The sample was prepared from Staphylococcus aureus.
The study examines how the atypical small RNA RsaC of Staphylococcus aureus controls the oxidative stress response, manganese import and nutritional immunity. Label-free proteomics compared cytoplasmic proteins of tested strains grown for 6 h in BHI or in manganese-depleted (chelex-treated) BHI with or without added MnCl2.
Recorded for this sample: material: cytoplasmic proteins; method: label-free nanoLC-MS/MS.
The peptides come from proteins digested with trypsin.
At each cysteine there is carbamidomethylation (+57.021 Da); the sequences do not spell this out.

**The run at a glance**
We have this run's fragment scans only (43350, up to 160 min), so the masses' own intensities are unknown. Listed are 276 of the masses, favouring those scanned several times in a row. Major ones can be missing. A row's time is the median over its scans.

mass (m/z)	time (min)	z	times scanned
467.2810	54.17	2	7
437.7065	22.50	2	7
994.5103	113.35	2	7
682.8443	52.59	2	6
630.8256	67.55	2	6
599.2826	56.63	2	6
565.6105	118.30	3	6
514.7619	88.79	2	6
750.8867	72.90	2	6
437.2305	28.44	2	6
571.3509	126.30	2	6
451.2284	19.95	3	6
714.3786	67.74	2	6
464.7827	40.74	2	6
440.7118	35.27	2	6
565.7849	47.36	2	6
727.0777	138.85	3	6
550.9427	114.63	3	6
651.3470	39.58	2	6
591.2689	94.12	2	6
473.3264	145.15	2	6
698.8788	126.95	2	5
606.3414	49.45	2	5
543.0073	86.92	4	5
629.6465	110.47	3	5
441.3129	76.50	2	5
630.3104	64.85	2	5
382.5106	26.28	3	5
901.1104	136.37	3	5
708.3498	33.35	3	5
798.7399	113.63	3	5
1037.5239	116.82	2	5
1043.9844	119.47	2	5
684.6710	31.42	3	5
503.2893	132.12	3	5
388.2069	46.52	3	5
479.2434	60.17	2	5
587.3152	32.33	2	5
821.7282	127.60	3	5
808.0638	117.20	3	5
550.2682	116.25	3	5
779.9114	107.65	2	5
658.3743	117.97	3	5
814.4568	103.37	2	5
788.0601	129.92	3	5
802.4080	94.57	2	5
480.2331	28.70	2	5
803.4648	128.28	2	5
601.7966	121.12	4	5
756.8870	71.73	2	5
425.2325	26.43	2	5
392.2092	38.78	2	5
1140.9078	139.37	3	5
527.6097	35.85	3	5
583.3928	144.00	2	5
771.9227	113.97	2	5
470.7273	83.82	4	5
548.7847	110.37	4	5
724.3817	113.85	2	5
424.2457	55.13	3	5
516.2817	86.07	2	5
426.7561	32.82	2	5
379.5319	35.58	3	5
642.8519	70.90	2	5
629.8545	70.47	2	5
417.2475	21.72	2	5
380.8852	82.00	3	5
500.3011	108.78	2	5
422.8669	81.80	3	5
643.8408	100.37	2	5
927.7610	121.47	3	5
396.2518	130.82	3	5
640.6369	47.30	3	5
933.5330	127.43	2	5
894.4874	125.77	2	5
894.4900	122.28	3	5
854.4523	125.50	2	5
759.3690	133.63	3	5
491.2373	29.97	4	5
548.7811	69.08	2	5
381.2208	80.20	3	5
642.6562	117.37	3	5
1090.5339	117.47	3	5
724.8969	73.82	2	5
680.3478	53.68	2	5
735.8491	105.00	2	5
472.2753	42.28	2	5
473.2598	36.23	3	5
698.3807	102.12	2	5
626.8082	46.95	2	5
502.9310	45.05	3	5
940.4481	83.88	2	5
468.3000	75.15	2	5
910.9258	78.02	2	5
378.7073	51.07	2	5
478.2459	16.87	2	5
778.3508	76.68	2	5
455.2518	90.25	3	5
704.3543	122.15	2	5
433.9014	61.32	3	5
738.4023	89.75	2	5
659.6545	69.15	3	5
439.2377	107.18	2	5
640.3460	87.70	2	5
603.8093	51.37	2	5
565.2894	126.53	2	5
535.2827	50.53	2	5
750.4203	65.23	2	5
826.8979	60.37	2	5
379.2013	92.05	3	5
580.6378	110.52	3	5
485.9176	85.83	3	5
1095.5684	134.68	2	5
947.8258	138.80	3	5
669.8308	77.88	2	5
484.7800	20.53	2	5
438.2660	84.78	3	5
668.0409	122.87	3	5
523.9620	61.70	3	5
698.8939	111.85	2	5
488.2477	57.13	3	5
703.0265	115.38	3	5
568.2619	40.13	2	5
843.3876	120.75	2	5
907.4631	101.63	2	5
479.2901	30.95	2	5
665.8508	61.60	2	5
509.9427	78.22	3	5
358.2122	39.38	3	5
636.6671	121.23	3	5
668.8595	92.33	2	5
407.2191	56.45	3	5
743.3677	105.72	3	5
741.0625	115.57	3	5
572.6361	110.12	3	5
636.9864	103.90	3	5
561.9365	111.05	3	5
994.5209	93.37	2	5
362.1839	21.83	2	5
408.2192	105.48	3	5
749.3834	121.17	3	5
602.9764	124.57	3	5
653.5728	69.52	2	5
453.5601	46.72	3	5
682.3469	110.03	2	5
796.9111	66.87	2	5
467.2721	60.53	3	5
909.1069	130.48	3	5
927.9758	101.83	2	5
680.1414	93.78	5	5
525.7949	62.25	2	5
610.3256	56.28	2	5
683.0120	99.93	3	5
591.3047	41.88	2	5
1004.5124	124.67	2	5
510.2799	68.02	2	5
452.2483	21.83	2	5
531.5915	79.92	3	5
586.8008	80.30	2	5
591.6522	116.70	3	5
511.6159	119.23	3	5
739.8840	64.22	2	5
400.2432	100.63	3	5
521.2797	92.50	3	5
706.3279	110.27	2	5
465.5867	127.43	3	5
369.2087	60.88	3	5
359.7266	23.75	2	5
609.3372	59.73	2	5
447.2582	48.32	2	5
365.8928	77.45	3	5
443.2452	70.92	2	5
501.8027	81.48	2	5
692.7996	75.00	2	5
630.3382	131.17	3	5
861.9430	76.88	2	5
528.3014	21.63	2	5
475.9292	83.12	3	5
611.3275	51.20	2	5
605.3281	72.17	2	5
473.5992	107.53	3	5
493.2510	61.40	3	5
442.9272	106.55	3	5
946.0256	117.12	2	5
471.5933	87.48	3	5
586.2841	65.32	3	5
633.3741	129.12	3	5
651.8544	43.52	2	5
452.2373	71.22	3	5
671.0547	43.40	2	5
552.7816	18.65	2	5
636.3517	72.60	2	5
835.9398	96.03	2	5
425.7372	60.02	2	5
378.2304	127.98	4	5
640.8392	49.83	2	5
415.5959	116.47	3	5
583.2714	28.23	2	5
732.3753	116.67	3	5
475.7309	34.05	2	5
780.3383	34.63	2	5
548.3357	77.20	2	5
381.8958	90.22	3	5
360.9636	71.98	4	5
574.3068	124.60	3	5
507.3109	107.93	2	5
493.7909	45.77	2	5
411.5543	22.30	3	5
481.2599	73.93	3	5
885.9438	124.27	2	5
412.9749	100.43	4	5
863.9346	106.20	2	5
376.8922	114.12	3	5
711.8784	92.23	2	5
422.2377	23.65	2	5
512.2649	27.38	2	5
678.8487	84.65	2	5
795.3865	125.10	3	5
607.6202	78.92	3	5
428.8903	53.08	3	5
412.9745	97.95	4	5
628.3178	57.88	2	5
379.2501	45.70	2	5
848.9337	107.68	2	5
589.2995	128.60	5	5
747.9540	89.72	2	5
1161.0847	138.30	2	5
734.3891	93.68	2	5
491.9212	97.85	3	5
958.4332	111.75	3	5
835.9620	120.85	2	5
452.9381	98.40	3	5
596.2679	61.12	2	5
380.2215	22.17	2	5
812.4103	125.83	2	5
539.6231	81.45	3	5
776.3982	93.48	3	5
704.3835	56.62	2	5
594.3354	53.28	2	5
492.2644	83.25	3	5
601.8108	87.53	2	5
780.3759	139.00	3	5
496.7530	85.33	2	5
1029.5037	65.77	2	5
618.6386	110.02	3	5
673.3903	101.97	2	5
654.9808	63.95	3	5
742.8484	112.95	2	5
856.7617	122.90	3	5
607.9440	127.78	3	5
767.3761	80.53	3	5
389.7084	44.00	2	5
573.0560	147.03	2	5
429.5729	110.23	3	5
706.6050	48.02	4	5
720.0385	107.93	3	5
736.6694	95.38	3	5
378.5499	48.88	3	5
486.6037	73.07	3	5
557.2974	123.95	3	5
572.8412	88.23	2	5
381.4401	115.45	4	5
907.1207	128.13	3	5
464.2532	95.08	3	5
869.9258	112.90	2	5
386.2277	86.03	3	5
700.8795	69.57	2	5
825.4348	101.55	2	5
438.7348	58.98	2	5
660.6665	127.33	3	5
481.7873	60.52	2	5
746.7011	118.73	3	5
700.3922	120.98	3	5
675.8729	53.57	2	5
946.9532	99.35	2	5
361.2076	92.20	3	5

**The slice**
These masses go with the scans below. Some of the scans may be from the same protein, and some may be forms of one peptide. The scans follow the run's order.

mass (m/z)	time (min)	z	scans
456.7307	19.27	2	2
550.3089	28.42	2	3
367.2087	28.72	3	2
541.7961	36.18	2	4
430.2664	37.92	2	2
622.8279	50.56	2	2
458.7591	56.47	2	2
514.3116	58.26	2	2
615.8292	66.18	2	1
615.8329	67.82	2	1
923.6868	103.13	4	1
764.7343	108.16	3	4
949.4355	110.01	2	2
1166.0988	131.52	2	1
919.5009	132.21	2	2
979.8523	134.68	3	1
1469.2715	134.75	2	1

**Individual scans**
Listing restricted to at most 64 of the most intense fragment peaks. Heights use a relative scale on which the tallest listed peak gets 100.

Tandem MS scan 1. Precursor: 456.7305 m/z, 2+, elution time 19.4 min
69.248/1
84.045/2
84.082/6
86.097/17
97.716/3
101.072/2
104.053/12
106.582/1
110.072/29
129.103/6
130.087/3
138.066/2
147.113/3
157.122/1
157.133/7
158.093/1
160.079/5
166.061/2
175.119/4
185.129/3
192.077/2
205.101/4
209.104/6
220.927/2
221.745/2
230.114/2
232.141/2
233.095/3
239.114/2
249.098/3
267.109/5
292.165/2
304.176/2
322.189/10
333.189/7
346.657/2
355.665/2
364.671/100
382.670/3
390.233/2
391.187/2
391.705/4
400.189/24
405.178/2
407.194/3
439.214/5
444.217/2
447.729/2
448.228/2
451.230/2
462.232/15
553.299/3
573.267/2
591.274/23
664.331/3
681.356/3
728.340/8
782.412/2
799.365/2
Best candidate: LAHEETGR
Match probability: 0.99
Source protein: Aldehyde-alcohol dehydrogenase (CV021_03910, A0A6B5F4X1)
Assignments:
mz,ion
84.045,imm(E-H2O)
86.097,imm(L/I)
110.072,imm(H)
157.133,a2
158.093,y1-NH3
175.119,y1
185.129,b2
209.104,internal-AH
232.141,y2
239.114,internal-HE-CO
249.098,internal-HE-H2O
267.109,internal-HE
304.176,b3-H2O
322.189,b3
333.189,y3
355.665,y6-H2O 2+
364.671,y6 2+
391.187,y7-H2O 2+
400.189,y7 2+
444.217,y4-H2O
447.729,precursor-H2O 2+
451.230,b4
462.232,y4
573.267,y5-H2O
591.274,y5
728.340,y6
799.365,y7

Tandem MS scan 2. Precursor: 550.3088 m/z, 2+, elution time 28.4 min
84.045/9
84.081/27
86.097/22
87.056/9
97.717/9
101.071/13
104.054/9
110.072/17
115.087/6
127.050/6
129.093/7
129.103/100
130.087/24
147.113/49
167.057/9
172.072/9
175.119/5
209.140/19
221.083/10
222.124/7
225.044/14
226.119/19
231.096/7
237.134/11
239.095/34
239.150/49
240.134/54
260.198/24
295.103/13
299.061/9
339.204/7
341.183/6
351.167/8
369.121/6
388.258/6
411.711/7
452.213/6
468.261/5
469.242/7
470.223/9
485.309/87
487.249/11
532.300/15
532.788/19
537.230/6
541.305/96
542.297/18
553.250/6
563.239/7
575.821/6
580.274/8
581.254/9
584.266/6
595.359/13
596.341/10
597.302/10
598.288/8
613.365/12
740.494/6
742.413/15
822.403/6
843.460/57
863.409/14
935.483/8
Best candidate: QKTEQPQIK
Match probability: 0.99
Source protein: a variant or close relative of Aldehyde-alcohol dehydrogenase (CV021_03910, A0A6B5F4X1)
Assignments:
mz,ion
84.045,imm(E-H2O)
84.081,imm(K-NH3)
86.097,imm(L/I)
101.071,a1
129.103,y1-H2O
130.087,y1-NH3
147.113,y1
226.119,internal-QP
231.096,internal-TE
239.150,b2-H2O
240.134,b2-NH3
260.198,y2
339.204,internal-PQI
341.183,b3-NH3
388.258,y3
411.711,b7-H2O 2+
469.242,b4-H2O
470.223,b4-NH3
485.309,y4
487.249,b4
541.305,precursor-H2O 2+
596.341,y5-NH3
597.302,b5-H2O
598.288,b5-NH3
613.365,y5
742.413,y6
822.403,b7-H2O
843.460,y7
935.483,b8-H2O

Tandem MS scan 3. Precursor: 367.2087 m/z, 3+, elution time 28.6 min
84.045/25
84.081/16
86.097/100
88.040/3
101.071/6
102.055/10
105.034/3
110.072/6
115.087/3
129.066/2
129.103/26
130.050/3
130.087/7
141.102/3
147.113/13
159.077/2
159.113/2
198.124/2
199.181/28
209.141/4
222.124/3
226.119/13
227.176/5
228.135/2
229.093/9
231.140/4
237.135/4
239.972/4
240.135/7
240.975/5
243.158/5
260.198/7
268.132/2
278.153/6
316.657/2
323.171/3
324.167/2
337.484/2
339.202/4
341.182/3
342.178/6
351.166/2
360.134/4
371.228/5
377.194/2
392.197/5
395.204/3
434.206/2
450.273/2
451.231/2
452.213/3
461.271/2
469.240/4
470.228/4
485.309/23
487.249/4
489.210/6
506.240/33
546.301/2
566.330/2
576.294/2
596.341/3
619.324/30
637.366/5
Same neutral mass as scan 2, at another charge and at about the same time. Shared peaks include scan 2's b4, y1, y2 and y4.
Best candidate: QKTEQPQIK
Match probability: 0.99
Source protein: a variant or close relative of Aldehyde-alcohol dehydrogenase (CV021_03910, A0A6B5F4X1)
Assignments:
mz,ion
84.045,imm(E-H2O)
84.081,imm(K-NH3)
86.097,imm(L/I)
101.071,a1
102.055,imm(E)
129.103,y1-H2O
130.087,y1-NH3
147.113,y1
240.135,b2-NH3
243.158,y4 2+
260.198,y2
339.202,internal-PQI
341.182,b3-NH3
371.228,y3-NH3
469.240,b4-H2O
470.228,b4-NH3
485.309,y4
487.249,b4
596.341,y5-NH3

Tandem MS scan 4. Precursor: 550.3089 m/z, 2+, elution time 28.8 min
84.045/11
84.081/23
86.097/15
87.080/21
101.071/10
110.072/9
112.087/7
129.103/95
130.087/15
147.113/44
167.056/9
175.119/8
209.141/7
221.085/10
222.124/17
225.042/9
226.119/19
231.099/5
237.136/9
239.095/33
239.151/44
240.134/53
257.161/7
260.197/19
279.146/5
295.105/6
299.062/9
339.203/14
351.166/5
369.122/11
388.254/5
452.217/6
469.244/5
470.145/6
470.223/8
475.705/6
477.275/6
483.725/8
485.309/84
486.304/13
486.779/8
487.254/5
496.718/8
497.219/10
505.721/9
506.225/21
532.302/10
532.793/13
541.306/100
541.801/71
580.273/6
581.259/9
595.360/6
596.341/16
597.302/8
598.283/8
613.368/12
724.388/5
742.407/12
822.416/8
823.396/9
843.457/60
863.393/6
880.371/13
The same precursor as scan 2 and at about the same time. The peaks in common include scan 2's b4, y1, y2, y3, y4, y5, y6 and y7.
Best candidate: QKTEQPQIK
Match probability: 0.99
Source protein: a variant or close relative of Aldehyde-alcohol dehydrogenase (CV021_03910, A0A6B5F4X1)
Assignments:
mz,ion
84.045,imm(E-H2O)
84.081,imm(K-NH3)
86.097,imm(L/I)
101.071,a1
129.103,y1-H2O
130.087,y1-NH3
147.113,y1
226.119,internal-QP
231.099,internal-TE
239.151,b2-H2O
240.134,b2-NH3
257.161,b2
260.197,y2
339.203,internal-PQI
388.254,y3
469.244,b4-H2O
470.223,b4-NH3
477.275,y8-H2O 2+
485.309,y4
487.254,b4
541.306,precursor-H2O 2+
541.801,precursor-NH3 2+
596.341,y5-NH3
597.302,b5-H2O
598.283,b5-NH3
613.368,y5
742.407,y6
822.416,b7-H2O
823.396,b7-NH3
843.457,y7

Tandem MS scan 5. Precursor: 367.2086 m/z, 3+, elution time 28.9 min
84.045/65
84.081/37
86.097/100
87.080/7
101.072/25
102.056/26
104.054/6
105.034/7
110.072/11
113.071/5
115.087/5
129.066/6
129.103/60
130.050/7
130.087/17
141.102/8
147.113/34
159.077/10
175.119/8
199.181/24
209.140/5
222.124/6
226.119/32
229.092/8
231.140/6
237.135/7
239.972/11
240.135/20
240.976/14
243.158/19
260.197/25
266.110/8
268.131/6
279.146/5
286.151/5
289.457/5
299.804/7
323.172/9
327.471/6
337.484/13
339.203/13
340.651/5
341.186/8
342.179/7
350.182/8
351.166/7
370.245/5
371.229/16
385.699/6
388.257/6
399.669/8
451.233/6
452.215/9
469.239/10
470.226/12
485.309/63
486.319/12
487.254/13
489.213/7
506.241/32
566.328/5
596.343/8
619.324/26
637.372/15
Same precursor as scan 3 and at about the same time. Recurring here: that scan's b4, y1, y2, y4 and y4 2+.
Best candidate: QKTEQPQIK
Match probability: 0.99
Source protein: a variant or close relative of Aldehyde-alcohol dehydrogenase (CV021_03910, A0A6B5F4X1)
Assignments:
mz,ion
84.045,imm(E-H2O)
84.081,imm(K-NH3)
86.097,imm(L/I)
101.072,a1
102.056,imm(E)
129.103,y1-H2O
130.087,y1-NH3
147.113,y1
240.135,b2-NH3
243.158,y4 2+
260.197,y2
339.203,internal-PQI
341.186,b3-NH3
370.245,y3-H2O
371.229,y3-NH3
388.257,y3
469.239,b4-H2O
470.226,b4-NH3
485.309,y4
487.254,b4
596.343,y5-NH3

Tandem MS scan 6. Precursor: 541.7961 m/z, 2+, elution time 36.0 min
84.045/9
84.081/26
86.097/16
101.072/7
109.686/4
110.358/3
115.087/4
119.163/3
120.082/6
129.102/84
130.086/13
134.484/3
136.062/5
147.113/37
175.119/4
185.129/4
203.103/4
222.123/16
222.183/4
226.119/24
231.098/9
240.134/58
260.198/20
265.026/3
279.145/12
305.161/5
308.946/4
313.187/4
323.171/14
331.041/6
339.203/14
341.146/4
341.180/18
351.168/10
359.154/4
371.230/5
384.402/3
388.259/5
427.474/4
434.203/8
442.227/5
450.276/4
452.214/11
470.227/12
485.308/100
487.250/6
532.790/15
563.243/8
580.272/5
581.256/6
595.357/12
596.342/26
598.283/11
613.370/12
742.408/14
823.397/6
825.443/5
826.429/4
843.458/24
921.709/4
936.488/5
Against scan 2, the neutral mass is about 17.03 Da lighter. Shared peaks include that scan's y1, y2, y3, y4, y5, y6 and y7. Moved by the same mass: that scan's b4 to 470.227.
Best candidate: (pyro)-QKTEQPQIK
Match probability: 0.99
Source protein: a variant or close relative of Aldehyde-alcohol dehydrogenase (CV021_03910, A0A6B5F4X1)
Assignments:
mz,ion
84.045,a1
84.081,imm(K-NH3)
86.097,imm(L/I)
101.072,imm(Q)
129.102,y1-H2O
130.086,y1-NH3
147.113,y1
203.103,internal-TE-CO
222.123,b2-H2O
226.119,internal-QP
231.098,internal-TE
240.134,b2
260.198,y2
313.187,a3
323.171,b3-H2O
339.203,internal-PQI
341.146,internal-TEQ-H2O
341.180,b3
359.154,internal-TEQ
371.230,y3-NH3
388.259,y3
442.227,a4
452.214,b4-H2O
470.227,b4
485.308,y4
487.250,internal-KTEQ
532.790,precursor-H2O 2+
580.272,b5-H2O
581.256,b5-NH3
596.342,y5-NH3
598.283,b5
613.370,y5
742.408,y6
823.397,b7
825.443,y7-H2O
826.429,y7-NH3
843.458,y7
936.488,b8

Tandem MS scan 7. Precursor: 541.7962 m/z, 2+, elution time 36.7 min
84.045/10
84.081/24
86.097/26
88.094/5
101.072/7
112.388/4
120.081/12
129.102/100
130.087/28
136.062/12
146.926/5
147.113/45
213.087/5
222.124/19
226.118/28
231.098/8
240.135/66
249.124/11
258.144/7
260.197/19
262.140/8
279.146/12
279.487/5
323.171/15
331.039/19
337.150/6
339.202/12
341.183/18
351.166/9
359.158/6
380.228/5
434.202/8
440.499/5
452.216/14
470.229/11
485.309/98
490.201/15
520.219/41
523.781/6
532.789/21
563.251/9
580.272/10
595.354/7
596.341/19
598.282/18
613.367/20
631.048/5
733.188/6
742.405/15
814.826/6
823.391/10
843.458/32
Same precursor as scan 6. Shared peaks include scan 6's b5, b7, y1, y2, y4, y5, y6 and y7.
Best candidate: (pyro)-QKTEQPQIK
Match probability: 0.99
Source protein: a variant or close relative of Aldehyde-alcohol dehydrogenase (CV021_03910, A0A6B5F4X1)
Assignments:
mz,ion
84.045,a1
84.081,imm(K-NH3)
86.097,imm(L/I)
101.072,imm(Q)
129.102,y1-H2O
130.087,y1-NH3
147.113,y1
213.087,internal-TE-H2O
222.124,b2-H2O
226.118,internal-QP
231.098,internal-TE
240.135,b2
260.197,y2
323.171,b3-H2O
339.202,internal-PQI
341.183,b3
359.158,internal-TEQ
452.216,b4-H2O
470.229,b4
485.309,y4
532.789,precursor-H2O 2+
580.272,b5-H2O
596.341,y5-NH3
598.282,b5
613.367,y5
742.405,y6
823.391,b7
843.458,y7

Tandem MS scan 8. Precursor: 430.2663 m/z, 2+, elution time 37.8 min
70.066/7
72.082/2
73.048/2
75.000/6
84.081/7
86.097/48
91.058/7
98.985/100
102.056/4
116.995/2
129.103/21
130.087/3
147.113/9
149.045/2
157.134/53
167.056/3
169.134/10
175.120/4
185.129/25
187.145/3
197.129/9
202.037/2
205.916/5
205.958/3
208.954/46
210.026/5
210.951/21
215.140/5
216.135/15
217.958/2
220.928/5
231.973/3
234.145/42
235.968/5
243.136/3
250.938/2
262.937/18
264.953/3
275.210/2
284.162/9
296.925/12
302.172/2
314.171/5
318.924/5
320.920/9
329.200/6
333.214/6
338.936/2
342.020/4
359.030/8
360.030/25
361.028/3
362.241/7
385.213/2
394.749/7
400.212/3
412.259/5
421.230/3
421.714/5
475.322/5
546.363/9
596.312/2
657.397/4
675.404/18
Best candidate: ALEALSKK
Match probability: 0.99
Source protein: Aldehyde-alcohol dehydrogenase (CV021_03910, A0A6B5F4X1)
Assignments:
mz,ion
84.081,imm(K-NH3)
86.097,imm(L/I)
102.056,imm(E)
129.103,y1-H2O
130.087,y1-NH3
147.113,y1
157.134,a2
185.129,b2
275.210,y2
314.171,b3
329.200,y6-H2O 2+
362.241,y3
385.213,b4
394.749,y7 2+
475.322,y4
546.363,y5
657.397,y6-H2O
675.404,y6

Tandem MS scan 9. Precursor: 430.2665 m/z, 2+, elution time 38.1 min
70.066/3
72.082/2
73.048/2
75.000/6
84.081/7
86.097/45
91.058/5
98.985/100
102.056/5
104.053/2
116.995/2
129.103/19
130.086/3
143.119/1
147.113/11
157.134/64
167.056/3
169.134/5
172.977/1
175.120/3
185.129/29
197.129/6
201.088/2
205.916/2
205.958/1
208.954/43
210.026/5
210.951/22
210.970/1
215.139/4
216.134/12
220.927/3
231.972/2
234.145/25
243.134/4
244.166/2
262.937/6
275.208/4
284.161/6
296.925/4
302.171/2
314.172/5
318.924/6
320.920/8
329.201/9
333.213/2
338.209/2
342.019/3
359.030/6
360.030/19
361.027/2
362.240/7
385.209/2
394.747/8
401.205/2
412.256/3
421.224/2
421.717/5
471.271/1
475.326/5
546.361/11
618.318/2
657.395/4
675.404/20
Same precursor as scan 8 and at about the same time. The peaks in common include that scan's b4, y1, y2, y3, y4, y5, y6 and y7 2+.
Best candidate: ALEALSKK
Match probability: 0.99
Source protein: Aldehyde-alcohol dehydrogenase (CV021_03910, A0A6B5F4X1)
Assignments:
mz,ion
84.081,imm(K-NH3)
86.097,imm(L/I)
102.056,imm(E)
129.103,y1-H2O
130.086,y1-NH3
147.113,y1
157.134,a2
185.129,b2
275.208,y2
314.172,b3
329.201,y6-H2O 2+
338.209,y6 2+
362.240,y3
385.209,b4
394.747,y7 2+
401.205,internal-EALS
475.326,y4
546.361,y5
657.395,y6-H2O
675.404,y6

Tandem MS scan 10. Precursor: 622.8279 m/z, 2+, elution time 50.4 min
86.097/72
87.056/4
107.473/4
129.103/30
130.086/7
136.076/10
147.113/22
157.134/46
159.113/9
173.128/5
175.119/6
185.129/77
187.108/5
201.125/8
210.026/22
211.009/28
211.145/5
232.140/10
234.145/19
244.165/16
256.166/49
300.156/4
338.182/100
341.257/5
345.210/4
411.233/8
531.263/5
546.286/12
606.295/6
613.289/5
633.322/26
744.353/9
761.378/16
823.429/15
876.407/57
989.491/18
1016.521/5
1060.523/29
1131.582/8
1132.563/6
Best candidate: IAAIQPNSTDSK
Match probability: 0.98
Source protein: Hydrolase (QU38_09825, A0AA40JLM7)
Assignments:
mz,ion
86.097,imm(L/I)
87.056,imm(N)
129.103,y1-H2O
130.086,y1-NH3
147.113,y1
157.134,a2
185.129,b2
234.145,y2
256.166,b3
876.407,y8
989.491,y9
1060.523,y10

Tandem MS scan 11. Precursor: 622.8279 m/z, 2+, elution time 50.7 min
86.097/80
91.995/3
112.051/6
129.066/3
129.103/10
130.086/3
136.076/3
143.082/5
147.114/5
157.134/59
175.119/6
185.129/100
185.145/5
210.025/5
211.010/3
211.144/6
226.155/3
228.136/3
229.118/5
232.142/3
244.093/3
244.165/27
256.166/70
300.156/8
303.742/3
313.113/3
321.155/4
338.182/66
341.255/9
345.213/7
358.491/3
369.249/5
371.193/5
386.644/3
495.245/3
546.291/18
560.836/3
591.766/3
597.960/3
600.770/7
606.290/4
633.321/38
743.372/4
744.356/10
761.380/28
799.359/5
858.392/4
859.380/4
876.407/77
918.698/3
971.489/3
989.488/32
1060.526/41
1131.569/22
Same precursor as scan 10 and at about the same time. Shared peaks include that scan's b2, b3, y1, y8, y9 and y10.
Best candidate: IAAIQPNSTDSK
Match probability: 0.90
Source protein: Hydrolase (QU38_09825, A0AA40JLM7)
Assignments:
mz,ion
86.097,imm(L/I)
129.103,y1-H2O
130.086,y1-NH3
143.082,internal-AA
147.114,y1
157.134,a2
185.129,b2
256.166,b3
341.255,a4
369.249,b4
495.245,y9 2+
858.392,y8-H2O
859.380,y8-NH3
876.407,y8
971.489,y9-H2O
989.488,y9
1060.526,y10
1131.569,y11

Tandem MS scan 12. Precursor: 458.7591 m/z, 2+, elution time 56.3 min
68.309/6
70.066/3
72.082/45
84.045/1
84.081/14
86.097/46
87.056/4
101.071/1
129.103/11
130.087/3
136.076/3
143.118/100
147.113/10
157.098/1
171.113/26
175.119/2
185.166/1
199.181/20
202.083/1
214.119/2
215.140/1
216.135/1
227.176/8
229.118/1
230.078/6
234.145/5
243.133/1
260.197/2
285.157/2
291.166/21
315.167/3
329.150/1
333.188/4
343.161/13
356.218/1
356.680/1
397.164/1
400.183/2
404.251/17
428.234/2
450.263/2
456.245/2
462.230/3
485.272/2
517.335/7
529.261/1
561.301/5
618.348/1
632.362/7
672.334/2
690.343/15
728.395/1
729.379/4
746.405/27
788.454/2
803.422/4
Best candidate: AVNDIIGSK
Match probability: 0.99
Source protein: Aldehyde-alcohol dehydrogenase (CV021_03910, A0A6B5F4X1)
Assignments:
mz,ion
72.082,imm(V)
84.081,imm(K-NH3)
86.097,imm(L/I)
87.056,imm(N)
129.103,y1-H2O
130.087,y1-NH3
143.118,a2
147.113,y1
171.113,b2
199.181,internal-II-CO
202.083,internal-ND-CO
214.119,internal-VN
216.135,y2-H2O
227.176,internal-II
229.118,internal-DI
230.078,internal-ND
234.145,y2
285.157,b3
291.166,y3
343.161,internal-NDI
400.183,b4
404.251,y4
456.245,internal-NDII
517.335,y5
632.362,y6
728.395,y7-H2O
729.379,y7-NH3
746.405,y7

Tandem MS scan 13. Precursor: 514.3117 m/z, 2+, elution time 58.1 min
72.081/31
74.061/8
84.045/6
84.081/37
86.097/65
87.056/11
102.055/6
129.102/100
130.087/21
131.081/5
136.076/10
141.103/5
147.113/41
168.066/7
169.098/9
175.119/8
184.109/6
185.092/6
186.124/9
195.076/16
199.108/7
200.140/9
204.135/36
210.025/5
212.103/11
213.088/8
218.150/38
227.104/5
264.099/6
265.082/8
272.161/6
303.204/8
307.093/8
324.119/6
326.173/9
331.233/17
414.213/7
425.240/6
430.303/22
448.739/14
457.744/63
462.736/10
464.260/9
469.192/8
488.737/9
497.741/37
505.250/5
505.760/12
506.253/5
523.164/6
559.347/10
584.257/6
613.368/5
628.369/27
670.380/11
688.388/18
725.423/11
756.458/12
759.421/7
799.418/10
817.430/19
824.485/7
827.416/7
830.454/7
Best candidate: TGIKPDIVGK
Match probability: 0.99
Source protein: Aldehyde-alcohol dehydrogenase (CV021_03910, A0A6B5F4X1)
Assignments:
mz,ion
72.081,imm(V)
74.061,a1
84.081,imm(K-NH3)
86.097,imm(L/I)
129.102,y1-H2O
130.087,y1-NH3
131.081,a2
147.113,y1
186.124,y2-H2O
204.135,y2
272.161,b3
303.204,y3
326.173,internal-PDI
425.240,internal-PDIV
628.369,y6
725.423,b7
756.458,y7
824.485,b8

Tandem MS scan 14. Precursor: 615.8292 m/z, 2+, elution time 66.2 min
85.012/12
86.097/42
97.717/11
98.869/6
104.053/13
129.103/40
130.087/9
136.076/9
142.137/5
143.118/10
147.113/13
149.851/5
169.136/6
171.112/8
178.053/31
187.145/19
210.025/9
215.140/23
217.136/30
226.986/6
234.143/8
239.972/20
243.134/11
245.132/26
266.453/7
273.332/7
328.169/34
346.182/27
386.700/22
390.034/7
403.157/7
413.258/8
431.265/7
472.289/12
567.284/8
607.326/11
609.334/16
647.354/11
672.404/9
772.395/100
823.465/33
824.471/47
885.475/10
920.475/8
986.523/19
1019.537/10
Best candidate: MLTIPEKENR
Match probability: 0.90
Source protein: Aldehyde-alcohol dehydrogenase (CV021_03910, A0A6B5F4X1)
Assignments:
mz,ion
86.097,imm(L/I)
104.053,imm(M)
187.145,internal-LT-CO
215.140,internal-LT
217.136,a2
245.132,b2
328.169,b3-H2O
346.182,b3
386.700,y6 2+
772.395,y6
885.475,y7
986.523,y8

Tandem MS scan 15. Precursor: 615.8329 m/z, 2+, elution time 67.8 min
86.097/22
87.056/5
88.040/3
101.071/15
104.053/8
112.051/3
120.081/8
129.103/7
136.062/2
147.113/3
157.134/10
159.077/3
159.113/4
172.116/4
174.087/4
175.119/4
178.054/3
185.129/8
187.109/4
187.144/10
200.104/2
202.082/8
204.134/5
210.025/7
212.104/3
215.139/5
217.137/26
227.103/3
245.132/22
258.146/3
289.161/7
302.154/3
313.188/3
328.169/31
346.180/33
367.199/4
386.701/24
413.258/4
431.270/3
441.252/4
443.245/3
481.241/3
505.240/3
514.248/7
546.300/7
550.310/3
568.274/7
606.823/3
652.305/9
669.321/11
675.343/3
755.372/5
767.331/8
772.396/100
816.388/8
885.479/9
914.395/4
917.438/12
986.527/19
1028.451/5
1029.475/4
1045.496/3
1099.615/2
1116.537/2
Same precursor as scan 14, but 2 min later. Shared peaks include scan 14's b2, b3, y6, y6 2+, y7 and y8.
Best candidate: MLTIPEKENR
Match probability: 0.90
Source protein: Aldehyde-alcohol dehydrogenase (CV021_03910, A0A6B5F4X1)
Assignments:
mz,ion
86.097,imm(L/I)
87.056,imm(N)
104.053,imm(M)
175.119,y1
187.144,internal-LT-CO
215.139,internal-LT
217.137,a2
227.103,internal-PE
245.132,b2
258.146,internal-EK
289.161,y2
328.169,b3-H2O
346.180,b3
386.701,y6 2+
441.252,b4-H2O
443.245,y7 2+
546.300,y4
550.310,y9 2+
606.823,precursor-H2O 2+
675.343,y5
755.372,y6-NH3
772.396,y6
885.479,y7
986.527,y8
1099.615,y9
Another precursor seems to contribute: LAQTFTSNYGK/2 at m/z 615.31, with y1 147.113, b2 185.129, y2 204.134, b3 313.188, y3 367.199, y4 481.241, y5 568.274, y6 669.321, y7 816.388, y8 917.438, y9 1045.496, y10 1116.537

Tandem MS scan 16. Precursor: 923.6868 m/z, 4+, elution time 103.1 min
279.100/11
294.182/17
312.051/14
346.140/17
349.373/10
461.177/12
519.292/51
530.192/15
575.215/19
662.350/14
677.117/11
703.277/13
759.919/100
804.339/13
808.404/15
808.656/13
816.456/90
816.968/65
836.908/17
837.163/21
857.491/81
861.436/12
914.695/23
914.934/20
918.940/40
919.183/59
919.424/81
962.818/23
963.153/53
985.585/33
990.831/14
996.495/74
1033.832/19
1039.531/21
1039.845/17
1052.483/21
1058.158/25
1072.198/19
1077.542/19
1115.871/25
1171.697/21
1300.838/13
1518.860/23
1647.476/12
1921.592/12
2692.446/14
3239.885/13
Best candidate: no peptide assigned

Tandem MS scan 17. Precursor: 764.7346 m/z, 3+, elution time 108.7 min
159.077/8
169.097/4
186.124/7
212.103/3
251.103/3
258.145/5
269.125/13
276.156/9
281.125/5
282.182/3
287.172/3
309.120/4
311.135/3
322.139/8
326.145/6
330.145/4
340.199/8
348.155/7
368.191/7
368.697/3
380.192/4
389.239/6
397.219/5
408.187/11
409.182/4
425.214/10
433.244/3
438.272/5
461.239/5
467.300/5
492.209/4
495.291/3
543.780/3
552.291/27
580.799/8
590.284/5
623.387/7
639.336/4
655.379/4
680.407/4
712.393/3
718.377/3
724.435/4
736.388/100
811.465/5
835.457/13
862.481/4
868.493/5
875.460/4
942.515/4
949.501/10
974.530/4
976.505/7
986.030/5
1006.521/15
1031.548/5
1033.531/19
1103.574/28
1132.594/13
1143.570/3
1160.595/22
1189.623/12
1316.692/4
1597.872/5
Best candidate: SAYSTGKPALGVGPGNVPSYIEK
Match probability: 0.99
Source protein: Aldehyde-alcohol dehydrogenase (CV021_03910, A0A6B5F4X1)
Assignments:
mz,ion
159.077,b2
169.097,internal-PA
186.124,internal-GK
212.103,internal-GPG
251.103,internal-YS
258.145,y2-H2O
269.125,internal-PGN
276.156,y2
282.182,internal-PAL
287.172,internal-TGK
322.139,b3
326.145,internal-GPGN
330.145,internal-PSY-H2O
348.155,internal-PSY
368.191,internal-PGNV
368.697,y6 2+
389.239,y3
438.272,internal-PALGV
461.239,internal-PSYI
492.209,b5-H2O
495.291,internal-PALGVG
543.780,y10-NH3 2+
552.291,y10 2+
580.799,y11 2+
590.284,internal-PSYIE
639.336,y5
718.377,y6-H2O
736.388,y6
835.457,y7
942.515,y19 2+
949.501,y8
976.505,b10
986.030,y20 2+
1006.521,y9
1033.531,b11
1103.574,y10
1132.594,b12
1143.570,y11-NH3
1160.595,y11
1189.623,b13
1316.692,y13
1597.872,y16

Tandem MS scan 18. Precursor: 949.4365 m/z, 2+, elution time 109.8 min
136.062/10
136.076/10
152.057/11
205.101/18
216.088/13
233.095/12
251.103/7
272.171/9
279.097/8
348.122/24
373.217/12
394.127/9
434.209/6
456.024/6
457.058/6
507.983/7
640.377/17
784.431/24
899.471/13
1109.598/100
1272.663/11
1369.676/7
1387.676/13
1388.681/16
Best candidate: TMDYDYPLDGSPAVTPR
Match probability: 0.99
Source protein: Choloylglycine hydrolase (BN1321_70017, A0A0U1MW68)
Assignments:
mz,ion
136.076,imm(Y)
205.101,a2
233.095,b2
251.103,internal-DY-CO
272.171,y2
279.097,internal-DY
348.122,b3
373.217,y3
394.127,internal-DYD
640.377,y6
784.431,y8
899.471,y9
1109.598,y11
1272.663,y12
1369.676,y13-H2O
1387.676,y13
1388.681,y13 13C

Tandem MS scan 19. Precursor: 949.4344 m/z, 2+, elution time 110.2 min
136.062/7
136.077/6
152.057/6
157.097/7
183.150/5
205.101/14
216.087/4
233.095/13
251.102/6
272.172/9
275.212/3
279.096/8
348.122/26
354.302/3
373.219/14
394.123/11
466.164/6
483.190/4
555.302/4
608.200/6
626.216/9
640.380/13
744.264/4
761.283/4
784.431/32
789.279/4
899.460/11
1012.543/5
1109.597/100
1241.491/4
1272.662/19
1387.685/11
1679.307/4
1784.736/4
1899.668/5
The same precursor as scan 18 and at about the same time. Shared peaks include scan 18's y2, y3, y6, y8, y9, y11, y12 and y13.
Best candidate: TMDYDYPLDGSPAVTPR
Match probability: 0.99
Source protein: Choloylglycine hydrolase (BN1321_70017, A0A0U1MW68)
Assignments:
mz,ion
136.077,imm(Y)
205.101,a2
233.095,b2
251.102,internal-DY-CO
272.172,y2
279.096,internal-DY
348.122,b3
373.219,y3
394.123,internal-DYD
555.302,y11 2+
608.200,b5-H2O
626.216,b5
640.380,y6
761.283,a6
784.431,y8
789.279,b6
899.460,y9
1012.543,y10
1109.597,y11
1272.662,y12
1387.685,y13

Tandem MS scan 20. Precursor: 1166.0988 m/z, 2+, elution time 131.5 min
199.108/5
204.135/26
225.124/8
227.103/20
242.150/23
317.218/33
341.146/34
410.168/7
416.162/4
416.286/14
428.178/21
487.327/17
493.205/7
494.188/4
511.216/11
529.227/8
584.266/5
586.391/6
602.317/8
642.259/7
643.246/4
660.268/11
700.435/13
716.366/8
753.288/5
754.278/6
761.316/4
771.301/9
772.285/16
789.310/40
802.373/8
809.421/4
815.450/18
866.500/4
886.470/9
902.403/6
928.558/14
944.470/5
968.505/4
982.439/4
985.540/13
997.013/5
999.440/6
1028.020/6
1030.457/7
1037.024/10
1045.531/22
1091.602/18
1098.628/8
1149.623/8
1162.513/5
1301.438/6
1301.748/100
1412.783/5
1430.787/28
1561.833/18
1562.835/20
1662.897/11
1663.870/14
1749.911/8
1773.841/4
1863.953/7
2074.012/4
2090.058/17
Best candidate: LQPENSTMEPIYLDNVAVIGK
Match probability: 0.99
Source protein: LexA repressor (lexA, P65819)
Assignments:
mz,ion
199.108,internal-PE-CO
204.135,y2
225.124,b2-NH3
227.103,internal-PE
242.150,b2
317.218,y3
341.146,internal-PEN
416.286,y4
428.178,internal-PENS
487.327,y5
529.227,internal-PENST
586.391,y6
602.317,internal-PIYLD
660.268,internal-PENSTM
700.435,y7
716.366,internal-PIYLDN
815.450,y8
928.558,y9
997.013,y18 2+
1030.457,b9
1037.024,y19-NH3 2+
1045.531,y19 2+
1091.602,y10
1301.748,y12
1412.783,y13-H2O
1430.787,y13
1561.833,y14
1562.835,y14 13C
1662.897,y15
1749.911,y16
1863.953,y17
2090.058,y19

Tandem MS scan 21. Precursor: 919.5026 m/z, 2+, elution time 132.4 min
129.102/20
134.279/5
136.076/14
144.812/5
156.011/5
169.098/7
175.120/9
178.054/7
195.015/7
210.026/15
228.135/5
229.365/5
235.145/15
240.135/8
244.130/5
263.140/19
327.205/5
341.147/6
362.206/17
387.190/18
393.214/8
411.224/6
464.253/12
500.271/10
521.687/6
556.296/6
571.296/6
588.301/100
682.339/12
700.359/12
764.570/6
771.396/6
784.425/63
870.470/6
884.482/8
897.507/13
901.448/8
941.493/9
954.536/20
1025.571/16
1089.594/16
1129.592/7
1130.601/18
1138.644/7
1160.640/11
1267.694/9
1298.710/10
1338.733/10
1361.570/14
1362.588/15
Best candidate: SAVEIAELAGIPVPENTK
Match probability: 0.99
Source protein: Aldehyde-alcohol dehydrogenase (CV021_03910, A0A6B5F4X1)
Assignments:
mz,ion
129.102,y1-H2O
240.135,b3-H2O
341.147,internal-PEN
362.206,y3
387.190,b4
500.271,b5
588.301,y5
682.339,b7-H2O
700.359,b7
784.425,y7
884.482,b9
897.507,y8
941.493,b10
954.536,y9
1025.571,y10
1138.644,y11
1267.694,y12
1338.733,y13

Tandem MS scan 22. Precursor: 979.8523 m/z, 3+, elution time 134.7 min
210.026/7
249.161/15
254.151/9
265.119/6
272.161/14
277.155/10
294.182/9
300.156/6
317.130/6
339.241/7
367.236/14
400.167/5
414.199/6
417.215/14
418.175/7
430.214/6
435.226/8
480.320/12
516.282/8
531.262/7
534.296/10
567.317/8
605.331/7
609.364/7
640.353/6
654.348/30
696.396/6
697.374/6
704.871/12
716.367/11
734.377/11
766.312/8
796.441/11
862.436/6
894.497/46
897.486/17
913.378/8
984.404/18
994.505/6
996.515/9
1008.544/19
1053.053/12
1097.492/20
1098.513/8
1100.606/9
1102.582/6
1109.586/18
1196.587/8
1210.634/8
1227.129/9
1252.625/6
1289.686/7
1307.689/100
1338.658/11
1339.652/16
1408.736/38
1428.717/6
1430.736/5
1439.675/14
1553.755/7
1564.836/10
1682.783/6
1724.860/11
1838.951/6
Best candidate: GLTYVAEPIGVICGVTPTTNPTSTTIFK
Match probability: 0.99
Source protein: Aldehyde-alcohol dehydrogenase (CV021_03910, A0A6B5F4X1)
Assignments:
mz,ion
254.151,b3-H2O
265.119,internal-TY
272.161,b3
277.155,y2-NH3
294.182,y2
300.156,internal-VAE
317.130,internal-CGV
367.236,internal-PIGV
414.199,internal-PTTN
417.215,b4-H2O
418.175,internal-CGVT
430.214,internal-GVIC
435.226,b4
480.320,internal-PIGVI
516.282,b5-H2O
534.296,b5
605.331,b6
609.364,y5
640.353,internal-PIGVIC
654.348,y12 2+
696.396,y6
704.871,y13 2+
716.367,b7-H2O
734.377,b7
894.497,y8
1008.544,y9
1100.606,b11
1102.582,y21 2+
1109.586,y10
1210.634,y11
1289.686,y12-H2O
1307.689,y12
1408.736,y13
1430.736,b14
1564.836,y15
1724.860,y16

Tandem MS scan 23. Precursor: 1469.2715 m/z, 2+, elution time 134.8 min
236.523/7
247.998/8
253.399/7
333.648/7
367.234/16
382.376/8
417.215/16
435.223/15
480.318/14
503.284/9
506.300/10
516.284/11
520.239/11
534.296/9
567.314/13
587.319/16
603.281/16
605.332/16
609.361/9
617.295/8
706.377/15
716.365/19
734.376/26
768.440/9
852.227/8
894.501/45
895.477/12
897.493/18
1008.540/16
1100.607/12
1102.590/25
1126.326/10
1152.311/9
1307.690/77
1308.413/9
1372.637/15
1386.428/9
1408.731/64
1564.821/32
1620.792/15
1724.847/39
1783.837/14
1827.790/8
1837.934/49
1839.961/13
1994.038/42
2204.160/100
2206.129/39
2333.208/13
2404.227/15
The same neutral mass as scan 22, at another charge and at about the same time. Recurring here: scan 22's y5, y8, y9, y12, y13, y15, y16 and y21 2+.
Best candidate: GLTYVAEPIGVICGVTPTTNPTSTTIFK
Match probability: 0.90
Source protein: Aldehyde-alcohol dehydrogenase (CV021_03910, A0A6B5F4X1)
Assignments:
mz,ion
367.234,internal-PIGV
417.215,b4-H2O
435.223,b4
480.318,internal-PIGVI
506.300,a5
516.284,b5-H2O
534.296,b5
587.319,b6-H2O
605.332,b6
609.361,y5
706.377,a7
716.365,b7-H2O
734.376,b7
894.501,y8
1008.540,y9
1100.607,b11
1102.590,y21 2+
1307.690,y12
1408.731,y13
1564.821,y15
1724.847,y16
1837.934,y17
1994.038,y19
2204.160,y21
2333.208,y22
2404.227,y23

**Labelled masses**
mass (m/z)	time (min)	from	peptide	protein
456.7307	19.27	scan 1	LAHEETGR	Aldehyde-alcohol dehydrogenase (A0A6B5F4X1)
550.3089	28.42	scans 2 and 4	QKTEQPQIK	a variant or close relative of Aldehyde-alcohol dehydrogenase (A0A6B5F4X1)
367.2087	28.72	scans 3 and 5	QKTEQPQIK	a variant or close relative of Aldehyde-alcohol dehydrogenase (A0A6B5F4X1)
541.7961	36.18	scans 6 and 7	(pyro)-QKTEQPQIK	a variant or close relative of Aldehyde-alcohol dehydrogenase (A0A6B5F4X1)
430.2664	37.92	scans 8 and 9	ALEALSKK	Aldehyde-alcohol dehydrogenase (A0A6B5F4X1)
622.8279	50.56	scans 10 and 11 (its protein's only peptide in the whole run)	IAAIQPNSTDSK	Hydrolase (A0AA40JLM7) (rests on one peptide)
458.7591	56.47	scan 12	AVNDIIGSK	Aldehyde-alcohol dehydrogenase (A0A6B5F4X1)
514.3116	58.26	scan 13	TGIKPDIVGK	Aldehyde-alcohol dehydrogenase (A0A6B5F4X1)
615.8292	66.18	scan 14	MLTIPEKENR	Aldehyde-alcohol dehydrogenase (A0A6B5F4X1)
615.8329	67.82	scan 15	MLTIPEKENR	Aldehyde-alcohol dehydrogenase (A0A6B5F4X1)
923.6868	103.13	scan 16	unknown	-
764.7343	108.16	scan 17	SAYSTGKPALGVGPGNVPSYIEK	Aldehyde-alcohol dehydrogenase (A0A6B5F4X1)
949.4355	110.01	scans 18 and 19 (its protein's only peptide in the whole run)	TMDYDYPLDGSPAVTPR	Choloylglycine hydrolase (A0A0U1MW68) (rests on one peptide)
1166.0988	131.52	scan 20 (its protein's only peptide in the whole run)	LQPENSTMEPIYLDNVAVIGK	lexA (rests on one peptide)
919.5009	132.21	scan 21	SAVEIAELAGIPVPENTK	Aldehyde-alcohol dehydrogenase (A0A6B5F4X1)
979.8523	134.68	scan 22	GLTYVAEPIGVICGVTPTTNPTSTTIFK	Aldehyde-alcohol dehydrogenase (A0A6B5F4X1)
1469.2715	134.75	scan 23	GLTYVAEPIGVICGVTPTTNPTSTTIFK	Aldehyde-alcohol dehydrogenase (A0A6B5F4X1)

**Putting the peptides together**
- Scans 1, 2, 3, 4, 5, 6, 7, 8, 9, 12, 13, 14, 15, 17, 21, 22 and 23: 9 peptides of Aldehyde-alcohol dehydrogenase (CV021_03910, A0A6B5F4X1) or of its close relatives.